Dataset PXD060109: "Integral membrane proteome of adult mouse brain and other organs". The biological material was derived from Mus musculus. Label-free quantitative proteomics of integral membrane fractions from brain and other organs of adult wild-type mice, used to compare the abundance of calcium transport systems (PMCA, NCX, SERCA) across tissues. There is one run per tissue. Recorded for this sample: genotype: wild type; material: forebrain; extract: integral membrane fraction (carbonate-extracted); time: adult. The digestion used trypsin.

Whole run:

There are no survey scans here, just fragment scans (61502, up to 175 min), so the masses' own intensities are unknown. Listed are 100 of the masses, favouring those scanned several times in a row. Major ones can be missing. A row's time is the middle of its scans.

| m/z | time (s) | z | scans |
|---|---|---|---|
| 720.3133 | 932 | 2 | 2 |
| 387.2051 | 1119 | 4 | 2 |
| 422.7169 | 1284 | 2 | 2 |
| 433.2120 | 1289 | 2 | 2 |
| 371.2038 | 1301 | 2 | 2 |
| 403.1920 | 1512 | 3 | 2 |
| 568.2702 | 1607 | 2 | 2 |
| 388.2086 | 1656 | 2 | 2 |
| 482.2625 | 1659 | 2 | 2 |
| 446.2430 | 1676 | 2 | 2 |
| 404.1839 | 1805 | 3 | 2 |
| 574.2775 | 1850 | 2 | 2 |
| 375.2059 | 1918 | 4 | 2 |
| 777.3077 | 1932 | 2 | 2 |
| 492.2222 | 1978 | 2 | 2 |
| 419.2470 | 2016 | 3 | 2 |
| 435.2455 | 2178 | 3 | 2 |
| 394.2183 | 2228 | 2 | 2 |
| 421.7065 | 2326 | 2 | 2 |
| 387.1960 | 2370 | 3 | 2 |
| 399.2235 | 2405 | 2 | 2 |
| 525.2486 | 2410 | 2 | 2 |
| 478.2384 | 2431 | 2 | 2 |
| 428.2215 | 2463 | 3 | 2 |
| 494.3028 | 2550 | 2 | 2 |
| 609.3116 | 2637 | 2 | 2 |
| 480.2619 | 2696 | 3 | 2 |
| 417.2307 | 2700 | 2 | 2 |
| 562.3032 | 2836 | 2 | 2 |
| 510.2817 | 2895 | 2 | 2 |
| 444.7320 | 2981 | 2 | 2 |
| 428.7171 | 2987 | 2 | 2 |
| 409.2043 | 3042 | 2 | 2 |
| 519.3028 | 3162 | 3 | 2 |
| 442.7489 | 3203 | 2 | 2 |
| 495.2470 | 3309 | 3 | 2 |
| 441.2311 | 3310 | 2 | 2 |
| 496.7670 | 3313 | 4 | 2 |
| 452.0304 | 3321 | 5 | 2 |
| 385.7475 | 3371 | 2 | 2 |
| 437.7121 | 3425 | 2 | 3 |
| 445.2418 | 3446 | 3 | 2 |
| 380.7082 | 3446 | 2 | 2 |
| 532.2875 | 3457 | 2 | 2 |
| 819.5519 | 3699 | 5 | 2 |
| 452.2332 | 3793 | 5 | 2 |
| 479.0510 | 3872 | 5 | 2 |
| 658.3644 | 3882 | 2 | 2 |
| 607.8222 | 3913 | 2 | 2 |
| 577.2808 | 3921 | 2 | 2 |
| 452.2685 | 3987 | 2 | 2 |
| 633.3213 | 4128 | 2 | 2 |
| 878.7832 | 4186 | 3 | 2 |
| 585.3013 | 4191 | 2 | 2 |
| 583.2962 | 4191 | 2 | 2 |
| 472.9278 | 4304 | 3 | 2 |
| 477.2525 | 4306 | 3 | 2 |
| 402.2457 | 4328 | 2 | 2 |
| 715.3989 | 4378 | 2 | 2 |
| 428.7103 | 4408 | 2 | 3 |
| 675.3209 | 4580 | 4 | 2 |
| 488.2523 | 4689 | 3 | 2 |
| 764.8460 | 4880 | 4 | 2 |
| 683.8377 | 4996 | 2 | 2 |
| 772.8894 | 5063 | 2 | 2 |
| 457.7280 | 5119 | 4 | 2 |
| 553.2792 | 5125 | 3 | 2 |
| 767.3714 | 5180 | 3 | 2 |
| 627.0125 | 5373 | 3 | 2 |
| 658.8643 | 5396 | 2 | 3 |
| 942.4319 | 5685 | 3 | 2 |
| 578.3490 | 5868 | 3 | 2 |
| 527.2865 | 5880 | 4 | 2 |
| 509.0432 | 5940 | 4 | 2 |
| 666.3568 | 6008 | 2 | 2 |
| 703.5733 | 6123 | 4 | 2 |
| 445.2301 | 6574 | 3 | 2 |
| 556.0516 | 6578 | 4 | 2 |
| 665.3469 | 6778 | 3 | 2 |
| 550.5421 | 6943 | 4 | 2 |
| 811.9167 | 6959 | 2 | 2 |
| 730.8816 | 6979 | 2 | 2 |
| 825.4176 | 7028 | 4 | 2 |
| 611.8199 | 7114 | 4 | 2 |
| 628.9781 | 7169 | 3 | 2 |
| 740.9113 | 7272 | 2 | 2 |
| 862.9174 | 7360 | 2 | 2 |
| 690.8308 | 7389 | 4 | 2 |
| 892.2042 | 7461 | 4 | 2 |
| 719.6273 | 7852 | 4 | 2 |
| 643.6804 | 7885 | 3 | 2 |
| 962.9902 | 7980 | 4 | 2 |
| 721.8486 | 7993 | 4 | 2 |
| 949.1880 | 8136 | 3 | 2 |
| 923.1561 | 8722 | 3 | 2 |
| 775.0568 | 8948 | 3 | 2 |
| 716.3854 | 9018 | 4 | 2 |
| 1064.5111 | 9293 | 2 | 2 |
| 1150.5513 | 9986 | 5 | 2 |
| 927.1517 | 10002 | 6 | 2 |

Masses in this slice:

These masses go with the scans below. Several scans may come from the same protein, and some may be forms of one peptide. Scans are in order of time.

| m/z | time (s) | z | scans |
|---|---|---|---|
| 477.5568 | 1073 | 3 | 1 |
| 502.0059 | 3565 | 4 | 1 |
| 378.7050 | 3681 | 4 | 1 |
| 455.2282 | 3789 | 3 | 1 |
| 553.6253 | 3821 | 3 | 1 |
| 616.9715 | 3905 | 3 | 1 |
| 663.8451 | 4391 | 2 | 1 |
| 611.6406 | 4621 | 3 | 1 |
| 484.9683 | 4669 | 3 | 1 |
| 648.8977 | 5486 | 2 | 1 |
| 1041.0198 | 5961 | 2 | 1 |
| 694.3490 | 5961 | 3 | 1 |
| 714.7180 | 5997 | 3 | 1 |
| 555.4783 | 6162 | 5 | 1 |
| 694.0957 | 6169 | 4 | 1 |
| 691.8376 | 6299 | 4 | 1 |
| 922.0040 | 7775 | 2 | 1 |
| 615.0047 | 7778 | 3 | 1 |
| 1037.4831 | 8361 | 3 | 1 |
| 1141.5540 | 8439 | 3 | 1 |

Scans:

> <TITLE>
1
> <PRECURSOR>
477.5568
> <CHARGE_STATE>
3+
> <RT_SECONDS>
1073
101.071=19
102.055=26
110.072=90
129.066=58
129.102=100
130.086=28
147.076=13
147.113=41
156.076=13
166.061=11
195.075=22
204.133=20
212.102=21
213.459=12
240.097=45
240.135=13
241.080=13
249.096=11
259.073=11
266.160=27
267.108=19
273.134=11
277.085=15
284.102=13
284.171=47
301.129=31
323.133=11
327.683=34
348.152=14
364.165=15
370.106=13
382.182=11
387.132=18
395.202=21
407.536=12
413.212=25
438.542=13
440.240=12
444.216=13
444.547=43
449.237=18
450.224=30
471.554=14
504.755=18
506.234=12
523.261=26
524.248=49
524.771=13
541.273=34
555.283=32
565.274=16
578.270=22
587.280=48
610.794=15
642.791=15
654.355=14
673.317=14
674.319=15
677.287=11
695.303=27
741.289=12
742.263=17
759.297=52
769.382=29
Sequence: EQM[Oxidation]EKDIQEHK
How sure: 99%
Fragment ions: y1 at 147.113, y2 at 284.171, y3 at 413.212, y4 at 541.273, y5 at 654.355, y5^2 at 327.683, y6 at 769.382, y7^2 at 449.237, y9^2 at 587.280, y1-H2O at 129.102, y1-NH3 at 130.086, y2-H2O at 266.160, y3-H2O at 395.202, y4-H2O at 523.261, y4-NH3 at 524.248, y7-H2O^2 at 440.240, y8-H2O^2 at 504.755, y9-CH4SO^2 at 555.283, y9-H2O^2 at 578.270, b2-H2O at 240.097, b2-NH3 at 241.080, b3-H2O at 387.132, b5-NH3^2 at 323.133, b6-H2O at 759.297, a1 at 102.055, p-H2O^3 at 471.554, internal-EH-H2O at 249.096, internal-M[Oxidation]E-H2O at 259.073, internal-EH at 267.108, internal-M[Oxidation]E at 277.085, imm(Q) at 101.071, imm(H) at 110.072

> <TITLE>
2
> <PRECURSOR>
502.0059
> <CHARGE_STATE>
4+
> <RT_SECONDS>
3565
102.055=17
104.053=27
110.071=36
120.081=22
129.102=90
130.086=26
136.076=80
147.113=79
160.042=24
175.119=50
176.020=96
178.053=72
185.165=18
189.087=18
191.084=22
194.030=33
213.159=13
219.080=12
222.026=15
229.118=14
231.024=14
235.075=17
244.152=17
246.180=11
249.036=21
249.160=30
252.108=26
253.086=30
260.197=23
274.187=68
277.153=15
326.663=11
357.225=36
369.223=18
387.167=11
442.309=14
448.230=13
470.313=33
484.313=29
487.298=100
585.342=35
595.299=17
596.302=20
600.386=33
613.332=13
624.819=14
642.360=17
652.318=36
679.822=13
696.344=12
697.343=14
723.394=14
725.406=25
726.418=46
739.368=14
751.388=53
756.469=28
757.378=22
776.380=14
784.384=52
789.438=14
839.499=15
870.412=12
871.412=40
Sequence: RVTLDGDSEEM[Oxidation]GVIPSKR
How sure: 99%
Fragment ions: y1 at 175.119, y4 at 487.298, y4^2 at 244.152, y5 at 600.386, y7 at 756.469, y11^2 at 624.819, b3 at 357.225, b4 at 470.313, b5 at 585.342, b6 at 642.360, b7 at 757.378, b2-NH3^2 at 120.081, b7-H2O at 739.368, imm(E) at 102.055, imm(M) at 104.053

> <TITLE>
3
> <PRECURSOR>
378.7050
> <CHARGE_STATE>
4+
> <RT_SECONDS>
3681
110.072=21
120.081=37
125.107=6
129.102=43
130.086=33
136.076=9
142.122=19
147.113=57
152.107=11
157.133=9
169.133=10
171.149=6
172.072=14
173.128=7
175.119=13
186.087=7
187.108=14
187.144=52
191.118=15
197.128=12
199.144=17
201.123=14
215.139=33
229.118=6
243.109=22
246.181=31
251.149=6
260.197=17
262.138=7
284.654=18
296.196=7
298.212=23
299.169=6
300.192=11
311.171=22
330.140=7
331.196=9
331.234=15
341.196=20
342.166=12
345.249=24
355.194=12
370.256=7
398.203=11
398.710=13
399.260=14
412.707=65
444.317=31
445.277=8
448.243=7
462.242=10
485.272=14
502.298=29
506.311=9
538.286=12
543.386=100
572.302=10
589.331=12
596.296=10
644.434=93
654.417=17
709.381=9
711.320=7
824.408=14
Sequence: GKHC[Carbamidomethyl]ILDVSGNAIK
How sure: 99%
Fragment ions: y1 at 147.113, y2 at 260.197, y3 at 331.234, y4 at 445.277, y5 at 502.298, y6 at 589.331, b5 at 596.296, b6 at 709.381, b6^2 at 355.194, b7 at 824.408, b7^2 at 412.707, b8^2 at 462.242, y1-H2O at 129.102, y1-NH3 at 130.086, y5-NH3 at 485.272, y6-NH3 at 572.302, internal-GNA at 243.109, internal-NAI at 299.169, internal-SGNA at 330.140, imm(H) at 110.072

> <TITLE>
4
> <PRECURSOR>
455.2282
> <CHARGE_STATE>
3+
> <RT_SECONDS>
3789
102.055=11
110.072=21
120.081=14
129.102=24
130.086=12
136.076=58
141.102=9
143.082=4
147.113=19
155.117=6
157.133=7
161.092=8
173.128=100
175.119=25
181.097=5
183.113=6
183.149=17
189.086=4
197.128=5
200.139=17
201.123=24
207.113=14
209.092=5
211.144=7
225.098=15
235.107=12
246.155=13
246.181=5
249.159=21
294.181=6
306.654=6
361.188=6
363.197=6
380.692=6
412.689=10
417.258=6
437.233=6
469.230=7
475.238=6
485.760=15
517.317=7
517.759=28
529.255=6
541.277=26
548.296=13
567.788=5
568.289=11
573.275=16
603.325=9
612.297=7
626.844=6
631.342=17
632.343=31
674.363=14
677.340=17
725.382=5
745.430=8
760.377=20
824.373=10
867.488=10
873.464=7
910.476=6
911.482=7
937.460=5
Sequence: SLEPLM[Oxidation]EMNKR
How sure: 99%
Fragment ions: y1 at 175.119, y3 at 417.258, y4 at 548.296, y5 at 677.340, y6 at 824.373, y6^2 at 412.689, y7 at 937.460, y7^2 at 469.230, y8^2 at 517.759, b2 at 201.123, y6-CH4SO at 760.377, y6-CH4SO^2 at 380.692, y7-CH4SO at 873.464, y7-CH4SO^2 at 437.233, y8-CH4SO^2 at 485.760, y9-H2O^2 at 573.275, b2-H2O at 183.113, a2 at 173.128, imm(E) at 102.055

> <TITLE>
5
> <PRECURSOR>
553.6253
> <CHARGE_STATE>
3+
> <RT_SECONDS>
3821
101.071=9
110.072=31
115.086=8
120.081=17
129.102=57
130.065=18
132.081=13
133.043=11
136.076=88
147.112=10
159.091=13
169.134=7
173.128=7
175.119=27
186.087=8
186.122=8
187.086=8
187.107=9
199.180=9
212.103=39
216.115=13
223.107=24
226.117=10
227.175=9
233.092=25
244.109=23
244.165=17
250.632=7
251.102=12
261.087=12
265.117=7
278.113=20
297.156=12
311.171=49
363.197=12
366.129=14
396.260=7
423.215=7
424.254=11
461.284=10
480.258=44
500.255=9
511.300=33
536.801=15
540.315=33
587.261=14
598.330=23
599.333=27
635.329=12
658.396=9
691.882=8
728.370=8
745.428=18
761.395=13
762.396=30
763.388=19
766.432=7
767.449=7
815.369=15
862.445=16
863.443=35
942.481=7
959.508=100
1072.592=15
Sequence: GKHC[Trioxidation]ILDVSGNAIKR
How sure: 80%
Fragment ions: y1 at 175.119, y4^2 at 244.165, y6 at 658.396, y7 at 745.428, y9 at 959.508, y9^2 at 480.258, y10 at 1072.592, y10^2 at 536.801, b2 at 186.122, b5 at 587.261, b7 at 815.369, y9-NH3 at 942.481, y13-H2O^2 at 728.370, imm(H) at 110.072

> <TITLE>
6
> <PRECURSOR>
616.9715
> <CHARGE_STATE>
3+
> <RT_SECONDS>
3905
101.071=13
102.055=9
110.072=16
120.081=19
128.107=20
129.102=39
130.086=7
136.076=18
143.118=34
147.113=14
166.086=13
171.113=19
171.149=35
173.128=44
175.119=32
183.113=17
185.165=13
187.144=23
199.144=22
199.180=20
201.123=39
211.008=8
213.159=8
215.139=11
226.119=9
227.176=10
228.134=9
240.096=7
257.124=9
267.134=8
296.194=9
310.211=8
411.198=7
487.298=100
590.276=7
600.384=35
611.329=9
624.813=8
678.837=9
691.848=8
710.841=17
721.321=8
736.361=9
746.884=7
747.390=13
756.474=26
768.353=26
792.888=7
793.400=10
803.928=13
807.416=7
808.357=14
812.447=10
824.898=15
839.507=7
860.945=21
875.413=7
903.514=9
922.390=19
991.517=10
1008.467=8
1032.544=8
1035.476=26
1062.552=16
Relative to scan 2, the neutral mass is about 156.10 Da lighter. Shared peaks include scan 2's y1, y4, y5, y7 and y11^2. Shifted by that mass: that scan's b3 to 201.123 (b2 here).
Sequence: VTLDGDSEEM[Oxidation]GVIPSKR
How sure: 99%
Fragment ions: y1 at 175.119, y4 at 487.298, y5 at 600.384, y7 at 756.474, y8 at 903.514, y9 at 1032.544, y11^2 at 624.813, y13^2 at 710.841, y14^2 at 768.353, y15^2 at 824.898, y16^2 at 875.413, b2 at 201.123, y8-CH4SO at 839.507, y13-CH4SO^2 at 678.837, b2-H2O at 183.113, b3-H2O at 296.194, a2 at 173.128, internal-VIP at 310.211, imm(E) at 102.055

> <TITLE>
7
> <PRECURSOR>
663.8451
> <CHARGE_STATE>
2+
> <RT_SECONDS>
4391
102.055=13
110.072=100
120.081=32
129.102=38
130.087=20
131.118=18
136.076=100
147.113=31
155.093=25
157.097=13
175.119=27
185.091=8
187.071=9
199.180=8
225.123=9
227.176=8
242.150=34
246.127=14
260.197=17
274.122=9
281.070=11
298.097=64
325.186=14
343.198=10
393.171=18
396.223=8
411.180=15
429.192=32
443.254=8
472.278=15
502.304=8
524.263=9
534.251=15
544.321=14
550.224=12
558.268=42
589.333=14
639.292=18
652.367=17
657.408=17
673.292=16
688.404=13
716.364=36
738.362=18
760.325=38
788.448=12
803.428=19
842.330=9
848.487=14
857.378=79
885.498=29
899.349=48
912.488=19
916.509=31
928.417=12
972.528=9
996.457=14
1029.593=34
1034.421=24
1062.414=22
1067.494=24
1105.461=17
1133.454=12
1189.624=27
Relative to scan 3, the neutral mass is about 185.12 Da lighter. Recurring here: that scan's y1, y2, y5 and y6. Shifted by that mass: scan 3's b5 to 411.180 (b3 here), b6 to 524.263 (b4 here), b7 to 639.292 (b5 here).
Sequence: HC[Carbamidomethyl]ILDVSGNAIK
How sure: 99%
Fragment ions: y1 at 147.113, y2 at 260.197, y5 at 502.304, y6 at 589.333, y7 at 688.404, y8 at 803.428, y9 at 916.509, y10 at 1029.593, y11 at 1189.624, b2 at 298.097, b3 at 411.180, b4 at 524.263, b5 at 639.292, b6 at 738.362, b9 at 996.457, b10 at 1067.494, b10^2 at 534.251, y1-H2O at 129.102, y1-NH3 at 130.087, b3-H2O at 393.171, imm(H) at 110.072

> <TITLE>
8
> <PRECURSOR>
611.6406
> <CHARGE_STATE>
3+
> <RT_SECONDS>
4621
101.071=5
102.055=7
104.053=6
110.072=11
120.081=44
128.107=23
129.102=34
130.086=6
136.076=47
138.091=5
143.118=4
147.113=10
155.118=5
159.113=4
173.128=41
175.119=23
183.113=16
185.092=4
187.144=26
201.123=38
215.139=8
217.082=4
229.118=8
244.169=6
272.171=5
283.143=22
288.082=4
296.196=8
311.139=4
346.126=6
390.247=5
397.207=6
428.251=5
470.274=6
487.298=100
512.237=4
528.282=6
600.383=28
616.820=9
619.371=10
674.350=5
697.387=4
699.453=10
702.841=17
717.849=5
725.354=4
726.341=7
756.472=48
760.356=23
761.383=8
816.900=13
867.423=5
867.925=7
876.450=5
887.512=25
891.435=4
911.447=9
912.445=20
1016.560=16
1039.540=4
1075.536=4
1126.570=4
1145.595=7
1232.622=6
Compared with scan 6, the neutral mass is about 15.99 Da lighter. Shared peaks include that scan's b2, y1, y4, y5 and y7. Shifted by that mass, divided by the ion's charge: scan 6's y8 to 887.512, y9 to 1016.560, y11^2 to 616.820, y13^2 to 702.841, y14^2 to 760.356.
Sequence: VTLDGDSEEMGVIPSKR
How sure: 99%
Fragment ions: y1 at 175.119, y3 at 390.247, y4 at 487.298, y5 at 600.383, y6 at 699.453, y7 at 756.472, y8 at 887.512, y9 at 1016.560, y10 at 1145.595, y11 at 1232.622, y11^2 at 616.820, y13^2 at 702.841, y14^2 at 760.356, y15^2 at 816.900, y16^2 at 867.423, b2 at 201.123, y4-NH3 at 470.274, b2-H2O at 183.113, b3-H2O at 296.196, a2 at 173.128, internal-PS at 185.092, internal-TL-CO at 187.144, internal-TL at 215.139, internal-SE at 217.082, internal-LD at 229.118, internal-DGD at 288.082, internal-SEE at 346.126, imm(E) at 102.055, imm(M) at 104.053, y16^2+i at 867.925

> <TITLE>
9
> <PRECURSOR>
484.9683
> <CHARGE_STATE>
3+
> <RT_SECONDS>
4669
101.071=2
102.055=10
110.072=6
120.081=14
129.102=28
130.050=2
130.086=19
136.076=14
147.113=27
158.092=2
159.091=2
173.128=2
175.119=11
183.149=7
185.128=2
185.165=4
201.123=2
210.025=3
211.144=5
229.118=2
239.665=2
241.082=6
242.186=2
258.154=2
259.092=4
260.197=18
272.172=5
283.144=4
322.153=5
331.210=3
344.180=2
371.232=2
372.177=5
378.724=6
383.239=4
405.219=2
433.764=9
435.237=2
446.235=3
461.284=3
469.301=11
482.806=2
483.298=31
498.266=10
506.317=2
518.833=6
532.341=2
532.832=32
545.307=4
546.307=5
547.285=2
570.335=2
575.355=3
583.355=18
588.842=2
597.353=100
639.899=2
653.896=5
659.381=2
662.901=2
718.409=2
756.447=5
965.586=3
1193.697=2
Sequence: RRPILETVVEIK
How sure: 99%
Fragment ions: y1 at 147.113, y2 at 260.197, b6^2 at 383.239, b7^2 at 433.764, b8 at 965.586, b8^2 at 483.298, b9^2 at 532.832, b10 at 1193.697, b10^2 at 597.353, b11^2 at 653.896, y1-H2O at 129.102, y1-NH3 at 130.086, y2-H2O at 242.186, y3-H2O at 371.232, y11-H2O^2 at 639.899, b4-NH3 at 506.317, b10-NH3^2 at 588.842, internal-TV-CO at 173.128, internal-PI-CO at 183.149, internal-TV at 201.123, internal-PI at 211.144, internal-VE at 229.118, internal-LET at 344.180, imm(E) at 102.055

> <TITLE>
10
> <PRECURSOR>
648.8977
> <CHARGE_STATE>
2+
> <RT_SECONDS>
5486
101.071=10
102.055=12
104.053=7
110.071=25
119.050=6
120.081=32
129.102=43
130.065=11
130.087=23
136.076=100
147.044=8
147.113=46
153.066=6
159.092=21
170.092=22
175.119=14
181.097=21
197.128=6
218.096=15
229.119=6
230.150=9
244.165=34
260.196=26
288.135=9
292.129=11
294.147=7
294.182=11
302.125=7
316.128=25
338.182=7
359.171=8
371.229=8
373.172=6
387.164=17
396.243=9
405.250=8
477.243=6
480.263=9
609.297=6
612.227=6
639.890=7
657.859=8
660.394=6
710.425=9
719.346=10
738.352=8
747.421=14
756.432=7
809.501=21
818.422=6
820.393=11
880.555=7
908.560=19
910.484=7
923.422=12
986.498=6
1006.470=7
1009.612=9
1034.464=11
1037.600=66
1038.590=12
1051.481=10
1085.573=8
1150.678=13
Compared with scan 9, this peptide measures about 156.10 Da lighter. Shared peaks include that scan's y1 and y2. Moved by the same mass, divided by the ion's charge: scan 9's b8 to 809.501 (b7 here), b8^2 to 405.250 (b7^2 here), b10 to 1037.600 (b9 here).
Sequence: RPILETVVEIK
How sure: 98%
Fragment ions: y1 at 147.113, y2 at 260.196, b6 at 710.425, b7 at 809.501, b7^2 at 405.250, b8 at 908.560, b9 at 1037.600, b10 at 1150.678, y1-H2O at 129.102, y1-NH3 at 130.087, y3-H2O at 371.229, b7-H2O^2 at 396.243, a9 at 1009.612, p-H2O^2 at 639.890, imm(E) at 102.055
Looks chimeric with: NMQNAEEWFK (2+), giving y2 at 294.182, y3 at 480.263, y5 at 738.352, y7 at 923.422, y8 at 1051.481

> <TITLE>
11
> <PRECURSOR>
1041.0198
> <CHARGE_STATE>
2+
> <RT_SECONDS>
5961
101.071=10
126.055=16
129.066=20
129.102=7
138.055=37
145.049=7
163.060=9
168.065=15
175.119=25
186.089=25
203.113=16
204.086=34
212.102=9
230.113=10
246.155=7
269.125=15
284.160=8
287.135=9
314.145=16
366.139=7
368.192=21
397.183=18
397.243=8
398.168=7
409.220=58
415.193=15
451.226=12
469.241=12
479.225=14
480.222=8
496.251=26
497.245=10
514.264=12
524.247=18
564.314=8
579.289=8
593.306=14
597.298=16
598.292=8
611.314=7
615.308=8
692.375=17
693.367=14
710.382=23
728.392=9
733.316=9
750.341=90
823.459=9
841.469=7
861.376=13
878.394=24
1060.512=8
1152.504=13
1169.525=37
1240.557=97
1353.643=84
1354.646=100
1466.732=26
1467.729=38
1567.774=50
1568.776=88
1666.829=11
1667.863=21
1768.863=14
Sequence: GAGQTVTIIAQYQPEDYAR
How sure: 99%
Fragment ions: y1 at 175.119, y2 at 246.155, y3 at 409.220, y4 at 524.247, y6 at 750.341, y7 at 878.394, y9 at 1169.525, y10 at 1240.557, y11 at 1353.643, y12 at 1466.732, y13 at 1567.774, y14 at 1666.829, b2 at 129.066, b3 at 186.089, b4 at 314.145, b5 at 415.193, b6 at 514.264, b7 at 615.308, b8 at 728.392, b9 at 841.469, y6-NH3 at 733.316, y7-NH3 at 861.376, y9-NH3 at 1152.504, b5-H2O at 397.183, b5-NH3 at 398.168, b6-H2O at 496.251, b7-H2O at 597.298, b8-H2O at 710.382, b9-H2O at 823.459, a2 at 101.071, internal-QT-H2O at 212.102, internal-QT at 230.113, internal-GQT-H2O at 269.125, internal-GQT at 287.135, y11+i at 1354.646, y12+i at 1467.729, y13+i at 1568.776

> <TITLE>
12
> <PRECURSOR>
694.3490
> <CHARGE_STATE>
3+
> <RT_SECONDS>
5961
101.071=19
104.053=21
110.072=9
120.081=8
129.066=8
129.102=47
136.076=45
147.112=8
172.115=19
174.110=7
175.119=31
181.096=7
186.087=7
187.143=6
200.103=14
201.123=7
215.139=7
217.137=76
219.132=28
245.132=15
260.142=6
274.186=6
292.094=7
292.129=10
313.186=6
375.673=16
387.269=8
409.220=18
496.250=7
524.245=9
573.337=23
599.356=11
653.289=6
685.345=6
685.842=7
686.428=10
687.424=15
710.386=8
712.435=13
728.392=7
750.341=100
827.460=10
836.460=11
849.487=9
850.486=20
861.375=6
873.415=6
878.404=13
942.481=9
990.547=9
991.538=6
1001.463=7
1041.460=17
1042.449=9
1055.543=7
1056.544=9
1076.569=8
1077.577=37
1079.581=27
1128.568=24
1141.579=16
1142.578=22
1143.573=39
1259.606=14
The same neutral mass as scan 11, at another charge and at about the same time. The peaks in common include that scan's b2, b3, b8, y1, y3, y4, y6 and y7.
Sequence: GAGQTVTIIAQYQPEDYAR
How sure: 99%
Fragment ions: y1 at 175.119, y3 at 409.220, y4 at 524.245, y5 at 653.289, y6 at 750.341, y6^2 at 375.673, y7 at 878.404, y8 at 1041.460, b2 at 129.066, b3 at 186.087, b8 at 728.392, y7-NH3 at 861.375, b6-H2O at 496.250, b8-H2O at 710.386, a2 at 101.071, internal-IAQ at 313.186, imm(Y) at 136.076

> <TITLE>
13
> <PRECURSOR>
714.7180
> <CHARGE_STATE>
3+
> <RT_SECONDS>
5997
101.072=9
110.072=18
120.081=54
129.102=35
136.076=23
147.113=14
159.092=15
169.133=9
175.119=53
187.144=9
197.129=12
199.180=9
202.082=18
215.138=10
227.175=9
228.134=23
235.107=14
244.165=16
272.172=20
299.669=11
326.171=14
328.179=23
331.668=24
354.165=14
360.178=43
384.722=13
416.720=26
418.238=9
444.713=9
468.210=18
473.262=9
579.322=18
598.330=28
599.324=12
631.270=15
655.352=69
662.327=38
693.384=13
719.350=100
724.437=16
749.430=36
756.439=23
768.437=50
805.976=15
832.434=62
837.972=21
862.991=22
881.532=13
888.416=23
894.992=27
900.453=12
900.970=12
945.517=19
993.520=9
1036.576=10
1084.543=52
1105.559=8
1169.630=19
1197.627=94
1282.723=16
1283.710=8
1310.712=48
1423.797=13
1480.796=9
Sequence: [Gln->pyro-Glu]-QEINYTRPVIILGPM[Oxidation]KDR
How sure: 99%
Fragment ions: y1 at 175.119, y3 at 418.238, y5 at 662.327, y5^2 at 331.668, y6 at 719.350, y6^2 at 360.178, y7 at 832.434, y7^2 at 416.720, y8 at 945.517, y8^2 at 473.262, y13^2 at 756.439, y14^2 at 837.972, y15^2 at 894.992, b3 at 354.165, b4 at 468.210, b5 at 631.270, b7 at 888.416, b7^2 at 444.713, b9 at 1084.543, b10 at 1197.627, b11 at 1310.712, b12 at 1423.797, y5-CH4SO at 598.330, y5-CH4SO^2 at 299.669, y6-CH4SO at 655.352, y6-CH4SO^2 at 328.179, y7-CH4SO at 768.437, y7-CH4SO^2 at 384.722, y13-CH4SO^2 at 724.437, y14-CH4SO^2 at 805.976, y15-CH4SO^2 at 862.991, a3 at 326.171, a10 at 1169.630, p-CH4SO^3 at 693.384, internal-PV-CO at 169.133, internal-PV at 197.129, internal-II-CO at 199.180, internal-II at 227.175, internal-IN at 228.134, imm(Q) at 101.072, imm(Y) at 136.076

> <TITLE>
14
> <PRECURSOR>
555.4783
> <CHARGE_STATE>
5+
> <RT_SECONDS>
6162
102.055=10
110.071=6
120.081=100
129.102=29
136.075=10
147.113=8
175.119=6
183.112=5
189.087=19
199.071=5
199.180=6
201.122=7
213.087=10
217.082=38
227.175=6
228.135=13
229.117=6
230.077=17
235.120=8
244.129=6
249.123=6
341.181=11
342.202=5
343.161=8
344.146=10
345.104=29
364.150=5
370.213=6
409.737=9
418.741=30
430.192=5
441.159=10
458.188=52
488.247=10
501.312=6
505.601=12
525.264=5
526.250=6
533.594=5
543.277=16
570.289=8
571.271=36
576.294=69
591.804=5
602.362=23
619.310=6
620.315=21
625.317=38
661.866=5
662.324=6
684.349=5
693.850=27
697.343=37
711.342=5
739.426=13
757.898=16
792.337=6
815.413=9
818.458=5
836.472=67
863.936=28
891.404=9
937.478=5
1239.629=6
Sequence: INDDLISEFPDKFGSC[Carbamidomethyl]VPHTTRPK
How sure: 99%
Fragment ions: y1 at 147.113, y4 at 501.312, y5 at 602.362, y6 at 739.426, y6^2 at 370.213, y7 at 836.472, y7^2 at 418.741, y10^2 at 591.804, y11 at 1239.629, y11^2 at 620.315, y12^2 at 693.850, y13^2 at 757.898, y13^3 at 505.601, y14^2 at 815.413, y15^2 at 863.936, y15^3 at 576.294, y16^2 at 937.478, y16^3 at 625.317, y18^3 at 697.343, b2 at 228.135, b3 at 343.161, b4 at 458.188, b5 at 571.271, b6 at 684.349, y1-H2O at 129.102, y7-H2O at 818.458, y7-H2O^2 at 409.737, b4-NH3 at 441.159, a4 at 430.192, a5 at 543.277, internal-IS-H2O at 183.112, internal-SE-CO at 189.087, internal-SE-H2O at 199.071, internal-LI-CO at 199.180, internal-IS at 201.122, internal-PD at 213.087, internal-SE at 217.082, internal-LI at 227.175, internal-DL at 229.117, internal-ND at 230.077, internal-PH at 235.120, internal-DK at 244.129, internal-PDK at 341.181, internal-DLI at 342.202, internal-DDL at 344.146, internal-NDD at 345.104, internal-SEF at 364.150, internal-FPDK at 488.247, imm(E) at 102.055, imm(H) at 110.071, imm(F) at 120.081

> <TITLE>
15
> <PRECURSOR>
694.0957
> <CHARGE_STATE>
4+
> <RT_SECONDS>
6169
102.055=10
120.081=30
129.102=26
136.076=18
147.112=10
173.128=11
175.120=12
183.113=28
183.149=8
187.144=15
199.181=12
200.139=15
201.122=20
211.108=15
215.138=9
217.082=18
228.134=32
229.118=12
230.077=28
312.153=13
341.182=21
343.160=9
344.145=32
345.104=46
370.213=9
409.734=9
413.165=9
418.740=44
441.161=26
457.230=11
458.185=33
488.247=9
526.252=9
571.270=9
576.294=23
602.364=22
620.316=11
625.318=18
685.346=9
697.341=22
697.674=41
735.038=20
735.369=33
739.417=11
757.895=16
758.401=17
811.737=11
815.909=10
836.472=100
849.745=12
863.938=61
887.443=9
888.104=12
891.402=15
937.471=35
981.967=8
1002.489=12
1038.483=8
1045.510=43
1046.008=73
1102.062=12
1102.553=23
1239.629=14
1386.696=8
The same neutral mass as scan 14, at another charge and at about the same time. Shared peaks include that scan's y11, y11^2, y13^2, y15^2, y15^3, y16^2, y16^3 and y18^3.
Sequence: INDDLISEFPDKFGSC[Carbamidomethyl]VPHTTRPK
How sure: 99%
Fragment ions: y1 at 147.112, y5 at 602.364, y6 at 739.417, y6^2 at 370.213, y7 at 836.472, y7^2 at 418.740, y11 at 1239.629, y11^2 at 620.316, y12 at 1386.696, y13^2 at 757.895, y15^2 at 863.938, y15^3 at 576.294, y16^2 at 937.471, y16^3 at 625.318, y18^2 at 1045.510, y18^3 at 697.341, y19^2 at 1102.062, y19^3 at 735.038, b2 at 228.134, b3 at 343.160, b4 at 458.185, b5 at 571.270, y1-H2O at 129.102, y7-H2O^2 at 409.734, b2-NH3 at 211.108, b4-NH3 at 441.161, a2 at 200.139, internal-IS-CO at 173.128, internal-IS-H2O at 183.113, internal-IS at 201.122, internal-SE at 217.082, internal-DL at 229.118, internal-ND at 230.077, internal-PDK at 341.182, internal-DDL at 344.145, internal-NDD at 345.104, internal-DDLI at 457.230, internal-FPDK at 488.247, imm(E) at 102.055, imm(F) at 120.081, y18^3+i at 697.674, y19^3+i at 735.369, y13^2+i at 758.401, y18^2+i at 1046.008

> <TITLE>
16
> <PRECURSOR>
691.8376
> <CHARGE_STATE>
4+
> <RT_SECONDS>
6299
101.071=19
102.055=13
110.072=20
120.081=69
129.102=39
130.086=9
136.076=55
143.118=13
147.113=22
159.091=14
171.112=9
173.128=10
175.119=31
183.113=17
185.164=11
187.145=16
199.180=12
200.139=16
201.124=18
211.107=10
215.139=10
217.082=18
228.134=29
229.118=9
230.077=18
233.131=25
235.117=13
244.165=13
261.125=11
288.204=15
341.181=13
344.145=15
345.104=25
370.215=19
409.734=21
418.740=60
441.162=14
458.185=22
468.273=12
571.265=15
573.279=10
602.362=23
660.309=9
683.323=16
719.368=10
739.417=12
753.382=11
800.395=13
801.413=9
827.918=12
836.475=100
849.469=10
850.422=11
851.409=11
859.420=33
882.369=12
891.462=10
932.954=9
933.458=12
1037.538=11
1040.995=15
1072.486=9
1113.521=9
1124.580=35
Compared with scan 15, this peptide measures about 9.03 Da lighter. Recurring here: scan 15's b4, b5, y1, y5, y6, y6^2, y7 and y7^2. Shifted by that mass, divided by the ion's charge: scan 15's y13^2 to 753.382, y15^2 to 859.420, y15^3 to 573.279, y16^2 to 932.954, y18^2 to 1040.995.
Sequence: INDDLISEFPDKFGSC[Trioxidation]VPHTTRPK
How sure: 85%
Fragment ions: y1 at 147.113, y2 at 244.165, y5 at 602.362, y6 at 739.417, y6^2 at 370.215, y7 at 836.475, y7^2 at 418.740, y8^2 at 468.273, y13^2 at 753.382, y15^2 at 859.420, y15^3 at 573.279, y16^2 at 932.954, y18^2 at 1040.995, b2 at 228.134, b4 at 458.185, b5 at 571.265, y1-H2O at 129.102, y1-NH3 at 130.086, y7-H2O^2 at 409.734, y15-H2O^2 at 850.422, b2-NH3 at 211.107, b4-NH3 at 441.162, a2 at 200.139, internal-IS-CO at 173.128, internal-IS-H2O at 183.113, internal-IS at 201.124, internal-SE at 217.082, internal-DL at 229.118, internal-ND at 230.077, internal-PH at 235.117, internal-PDK at 341.181, internal-DDL at 344.145, internal-NDD at 345.104, imm(E) at 102.055, imm(H) at 110.072, imm(F) at 120.081, y16^2+i at 933.458

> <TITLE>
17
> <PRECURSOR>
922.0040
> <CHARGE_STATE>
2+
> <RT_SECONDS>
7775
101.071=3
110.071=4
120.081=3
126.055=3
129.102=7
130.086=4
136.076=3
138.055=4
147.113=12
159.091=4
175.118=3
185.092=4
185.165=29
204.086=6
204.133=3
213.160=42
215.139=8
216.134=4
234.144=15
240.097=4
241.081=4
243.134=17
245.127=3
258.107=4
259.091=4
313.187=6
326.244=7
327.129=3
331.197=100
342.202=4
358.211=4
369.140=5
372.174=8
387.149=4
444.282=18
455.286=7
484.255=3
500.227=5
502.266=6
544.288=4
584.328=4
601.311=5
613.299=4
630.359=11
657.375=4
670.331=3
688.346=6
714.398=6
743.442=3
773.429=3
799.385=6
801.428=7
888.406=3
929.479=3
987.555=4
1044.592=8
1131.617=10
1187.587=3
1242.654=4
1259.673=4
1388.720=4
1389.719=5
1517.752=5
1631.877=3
Sequence: LVIEEQSGPFIWIPSK
How sure: 99%
Fragment ions: y1 at 147.113, y2 at 234.144, y3 at 331.197, y4 at 444.282, y5 at 630.359, y6 at 743.442, y8 at 987.555, y9 at 1044.592, y10 at 1131.617, y11 at 1259.673, y12 at 1388.720, y13 at 1517.752, b2 at 213.160, b3 at 326.244, b4 at 455.286, b5 at 584.328, y1-H2O at 129.102, y1-NH3 at 130.086, y2-H2O at 216.134, y3-H2O at 313.187, y11-NH3 at 1242.654, a2 at 185.165, internal-PS at 185.092, internal-IE-CO at 215.139, internal-EQ-H2O at 240.097, internal-EE-H2O at 241.081, internal-IE at 243.134, internal-PF at 245.127, internal-EQ at 258.107, internal-EE at 259.091, internal-VIE at 342.202, internal-PFI at 358.211, internal-EEQ-H2O at 369.140, internal-IEE at 372.174, internal-EEQ at 387.149, internal-WIPS at 484.255, internal-PFIW at 544.288, internal-PFIWI at 657.375, imm(Q) at 101.071, imm(F) at 120.081, imm(W) at 159.091, y12+i at 1389.719

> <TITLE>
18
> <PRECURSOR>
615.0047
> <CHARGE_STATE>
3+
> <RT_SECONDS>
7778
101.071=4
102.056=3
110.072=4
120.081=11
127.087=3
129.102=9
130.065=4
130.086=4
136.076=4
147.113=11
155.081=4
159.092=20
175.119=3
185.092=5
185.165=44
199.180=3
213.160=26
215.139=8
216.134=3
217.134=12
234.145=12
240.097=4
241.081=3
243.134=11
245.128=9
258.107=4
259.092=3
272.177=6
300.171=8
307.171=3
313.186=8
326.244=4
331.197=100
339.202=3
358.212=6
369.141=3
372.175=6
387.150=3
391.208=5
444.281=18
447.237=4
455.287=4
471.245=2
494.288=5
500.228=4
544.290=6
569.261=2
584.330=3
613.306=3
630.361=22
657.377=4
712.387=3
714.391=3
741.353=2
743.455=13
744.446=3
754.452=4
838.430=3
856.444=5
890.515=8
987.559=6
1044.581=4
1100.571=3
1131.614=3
Same neutral mass as scan 17, at another charge and at about the same time. The peaks in common include scan 17's y2, y3, y4, y5, y6, y8, y9 and y10.
Sequence: LVIEEQSGPFIWIPSK
How sure: 99%
Fragment ions: y1 at 147.113, y2 at 234.145, y3 at 331.197, y4 at 444.281, y5 at 630.361, y6 at 743.455, y7 at 890.515, y8 at 987.559, y8^2 at 494.288, y9 at 1044.581, y10 at 1131.614, y14^3 at 544.290, b2 at 213.160, b3 at 326.244, b4 at 455.287, b5 at 584.330, b6 at 712.387, b8 at 856.444, b10 at 1100.571, y1-H2O at 129.102, y1-NH3 at 130.086, y2-H2O at 216.134, y3-H2O at 313.186, y5-NH3^2 at 307.171, b8-H2O at 838.430, a2 at 185.165, internal-GP-CO at 127.087, internal-GP at 155.081, internal-PS at 185.092, internal-IE-CO at 215.139, internal-PF-CO at 217.134, internal-EQ-H2O at 240.097, internal-EE-H2O at 241.081, internal-IE at 243.134, internal-PF at 245.128, internal-EQ at 258.107, internal-EE at 259.092, internal-IW-CO at 272.177, internal-IW at 300.171, internal-PFI at 358.212, internal-EEQ-H2O at 369.141, internal-IEE at 372.175, internal-EEQ at 387.150, internal-FIW at 447.237, internal-VIEE at 471.245, internal-PFIWI at 657.377, imm(Q) at 101.071, imm(E) at 102.056, imm(F) at 120.081, imm(W) at 159.092

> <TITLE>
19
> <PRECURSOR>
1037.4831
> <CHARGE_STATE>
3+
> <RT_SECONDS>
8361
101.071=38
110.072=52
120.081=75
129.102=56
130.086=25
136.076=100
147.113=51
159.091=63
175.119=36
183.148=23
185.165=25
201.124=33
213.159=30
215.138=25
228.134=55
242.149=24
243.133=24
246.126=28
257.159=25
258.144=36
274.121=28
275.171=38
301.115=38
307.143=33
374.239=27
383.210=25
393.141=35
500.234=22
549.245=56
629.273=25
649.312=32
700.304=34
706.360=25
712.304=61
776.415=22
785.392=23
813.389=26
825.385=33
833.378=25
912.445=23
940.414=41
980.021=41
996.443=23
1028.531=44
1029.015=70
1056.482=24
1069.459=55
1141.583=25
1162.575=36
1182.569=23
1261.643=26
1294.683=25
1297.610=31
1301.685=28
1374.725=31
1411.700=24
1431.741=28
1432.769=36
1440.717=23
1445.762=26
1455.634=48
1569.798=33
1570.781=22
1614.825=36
Sequence: LEQEFGEYFTAIVQGDTLEDIYNQC[Carbamidomethyl]K
How sure: 99%
Fragment ions: y1 at 147.113, y2 at 307.143, y4 at 549.245, y5 at 712.304, y6 at 825.385, y7 at 940.414, y8 at 1069.459, y12 at 1455.634, b2 at 243.133, b4 at 500.234, b7 at 833.378, b8 at 996.443, y1-H2O at 129.102, y1-NH3 at 130.086, y22-NH3^2 at 1297.610, a2 at 215.138, internal-QGD at 301.115, imm(Q) at 101.071, imm(F) at 120.081, imm(Y) at 136.076

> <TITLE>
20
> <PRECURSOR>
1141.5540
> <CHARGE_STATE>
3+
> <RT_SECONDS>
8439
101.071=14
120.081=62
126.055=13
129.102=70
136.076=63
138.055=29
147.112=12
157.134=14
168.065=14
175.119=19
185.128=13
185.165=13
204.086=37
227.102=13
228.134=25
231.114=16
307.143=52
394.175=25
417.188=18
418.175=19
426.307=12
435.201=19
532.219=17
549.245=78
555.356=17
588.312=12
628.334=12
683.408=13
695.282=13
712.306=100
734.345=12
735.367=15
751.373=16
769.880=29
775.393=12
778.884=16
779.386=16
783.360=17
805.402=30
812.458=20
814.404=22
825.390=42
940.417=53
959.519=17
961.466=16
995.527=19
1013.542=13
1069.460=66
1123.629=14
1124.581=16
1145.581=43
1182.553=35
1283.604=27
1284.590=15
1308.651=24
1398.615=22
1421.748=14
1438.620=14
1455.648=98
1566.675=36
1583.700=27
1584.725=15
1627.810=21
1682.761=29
Relative to scan 19, this peptide measures about 312.21 Da heavier. Shared peaks include that scan's y1, y2, y4, y5, y6, y7, y8 and y12. Moved by the same mass: scan 19's b2 to 555.356 (b5 here), b4 to 812.458 (b7 here), b7 to 1145.581 (b10 here), b8 to 1308.651 (b11 here).
Sequence: AIKLEQEFGEYFTAIVQGDTLEDIYNQC[Carbamidomethyl]K
How sure: 99%
Fragment ions: y1 at 147.112, y2 at 307.143, y3 at 435.201, y4 at 549.245, y5 at 712.306, y6 at 825.390, y7 at 940.417, y8 at 1069.460, y9 at 1182.553, y10 at 1283.604, y11 at 1398.615, y12 at 1455.648, y13 at 1583.700, y14 at 1682.761, b2 at 185.128, b4 at 426.307, b5 at 555.356, b6 at 683.408, b7 at 812.458, b8 at 959.519, b10 at 1145.581, b11 at 1308.651, b13^2 at 778.884, b14 at 1627.810, b14^2 at 814.404, y1-H2O at 129.102, y3-H2O at 417.188, y3-NH3 at 418.175, y4-NH3 at 532.219, y5-NH3 at 695.282, y12-NH3 at 1438.620, y13-NH3 at 1566.675, b13-H2O^2 at 769.880, b14-H2O^2 at 805.402, a2 at 157.134, internal-VQ at 228.134, imm(Q) at 101.071, imm(F) at 120.081, imm(Y) at 136.076, b13^2+i at 779.386

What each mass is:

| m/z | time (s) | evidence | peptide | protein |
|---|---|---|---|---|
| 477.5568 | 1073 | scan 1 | EQM[Oxidation]EKDIQEHK | Dlg2 (or a close relative) |
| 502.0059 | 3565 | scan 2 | RVTLDGDSEEM[Oxidation]GVIPSKR | Dlg2 |
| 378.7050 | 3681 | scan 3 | GKHC[Carbamidomethyl]ILDVSGNAIK | Dlg2 (or a close relative) |
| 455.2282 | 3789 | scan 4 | SLEPLM[Oxidation]EMNKR | Dlg2 |
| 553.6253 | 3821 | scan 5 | GKHC[Trioxidation]ILDVSGNAIKR (uncertain) | Dlg2 (or a close relative), if the peptide is right |
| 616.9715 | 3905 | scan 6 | VTLDGDSEEM[Oxidation]GVIPSKR | Dlg2 |
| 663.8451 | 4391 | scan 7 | HC[Carbamidomethyl]ILDVSGNAIK | Dlg2 (or a close relative) |
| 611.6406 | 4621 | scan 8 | VTLDGDSEEMGVIPSKR | Dlg2 |
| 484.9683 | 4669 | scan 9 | RRPILETVVEIK | Dlg2 |
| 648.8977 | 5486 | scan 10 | RPILETVVEIK | Dlg2 |
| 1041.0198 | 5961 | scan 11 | GAGQTVTIIAQYQPEDYAR | Dlg2 |
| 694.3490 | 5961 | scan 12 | GAGQTVTIIAQYQPEDYAR | Dlg2 |
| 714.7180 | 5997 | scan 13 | [Gln->pyro-Glu]-QEINYTRPVIILGPM[Oxidation]KDR | Dlg2 |
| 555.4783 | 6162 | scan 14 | INDDLISEFPDKFGSC[Carbamidomethyl]VPHTTRPK | Dlg2 |
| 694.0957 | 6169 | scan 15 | INDDLISEFPDKFGSC[Carbamidomethyl]VPHTTRPK | Dlg2 |
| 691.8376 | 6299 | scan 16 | INDDLISEFPDKFGSC[Trioxidation]VPHTTRPK | Dlg2 |
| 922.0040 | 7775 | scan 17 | LVIEEQSGPFIWIPSK | Dlg2 |
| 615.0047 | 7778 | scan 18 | LVIEEQSGPFIWIPSK | Dlg2 |
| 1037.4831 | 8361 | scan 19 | LEQEFGEYFTAIVQGDTLEDIYNQC[Carbamidomethyl]K | Dlg2 |
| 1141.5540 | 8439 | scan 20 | AIKLEQEFGEYFTAIVQGDTLEDIYNQC[Carbamidomethyl]K | Dlg2 |

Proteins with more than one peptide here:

- Scans 1, 2, 3, 4, 6, 7, 8, 9, 10, 11, 12, 13, 14, 15, 16, 17, 18, 19 and 20: 14 peptides of Disks large homolog 2 (Dlg2, Q91XM9). These scans cover residues 184-195, 489-507, 583-600, 657-698, 715-725, 751-764, 782-792 and 805-849 of its 852 residues. 3 of the peptides could also come from a close relative. Scan 5 may belong here too.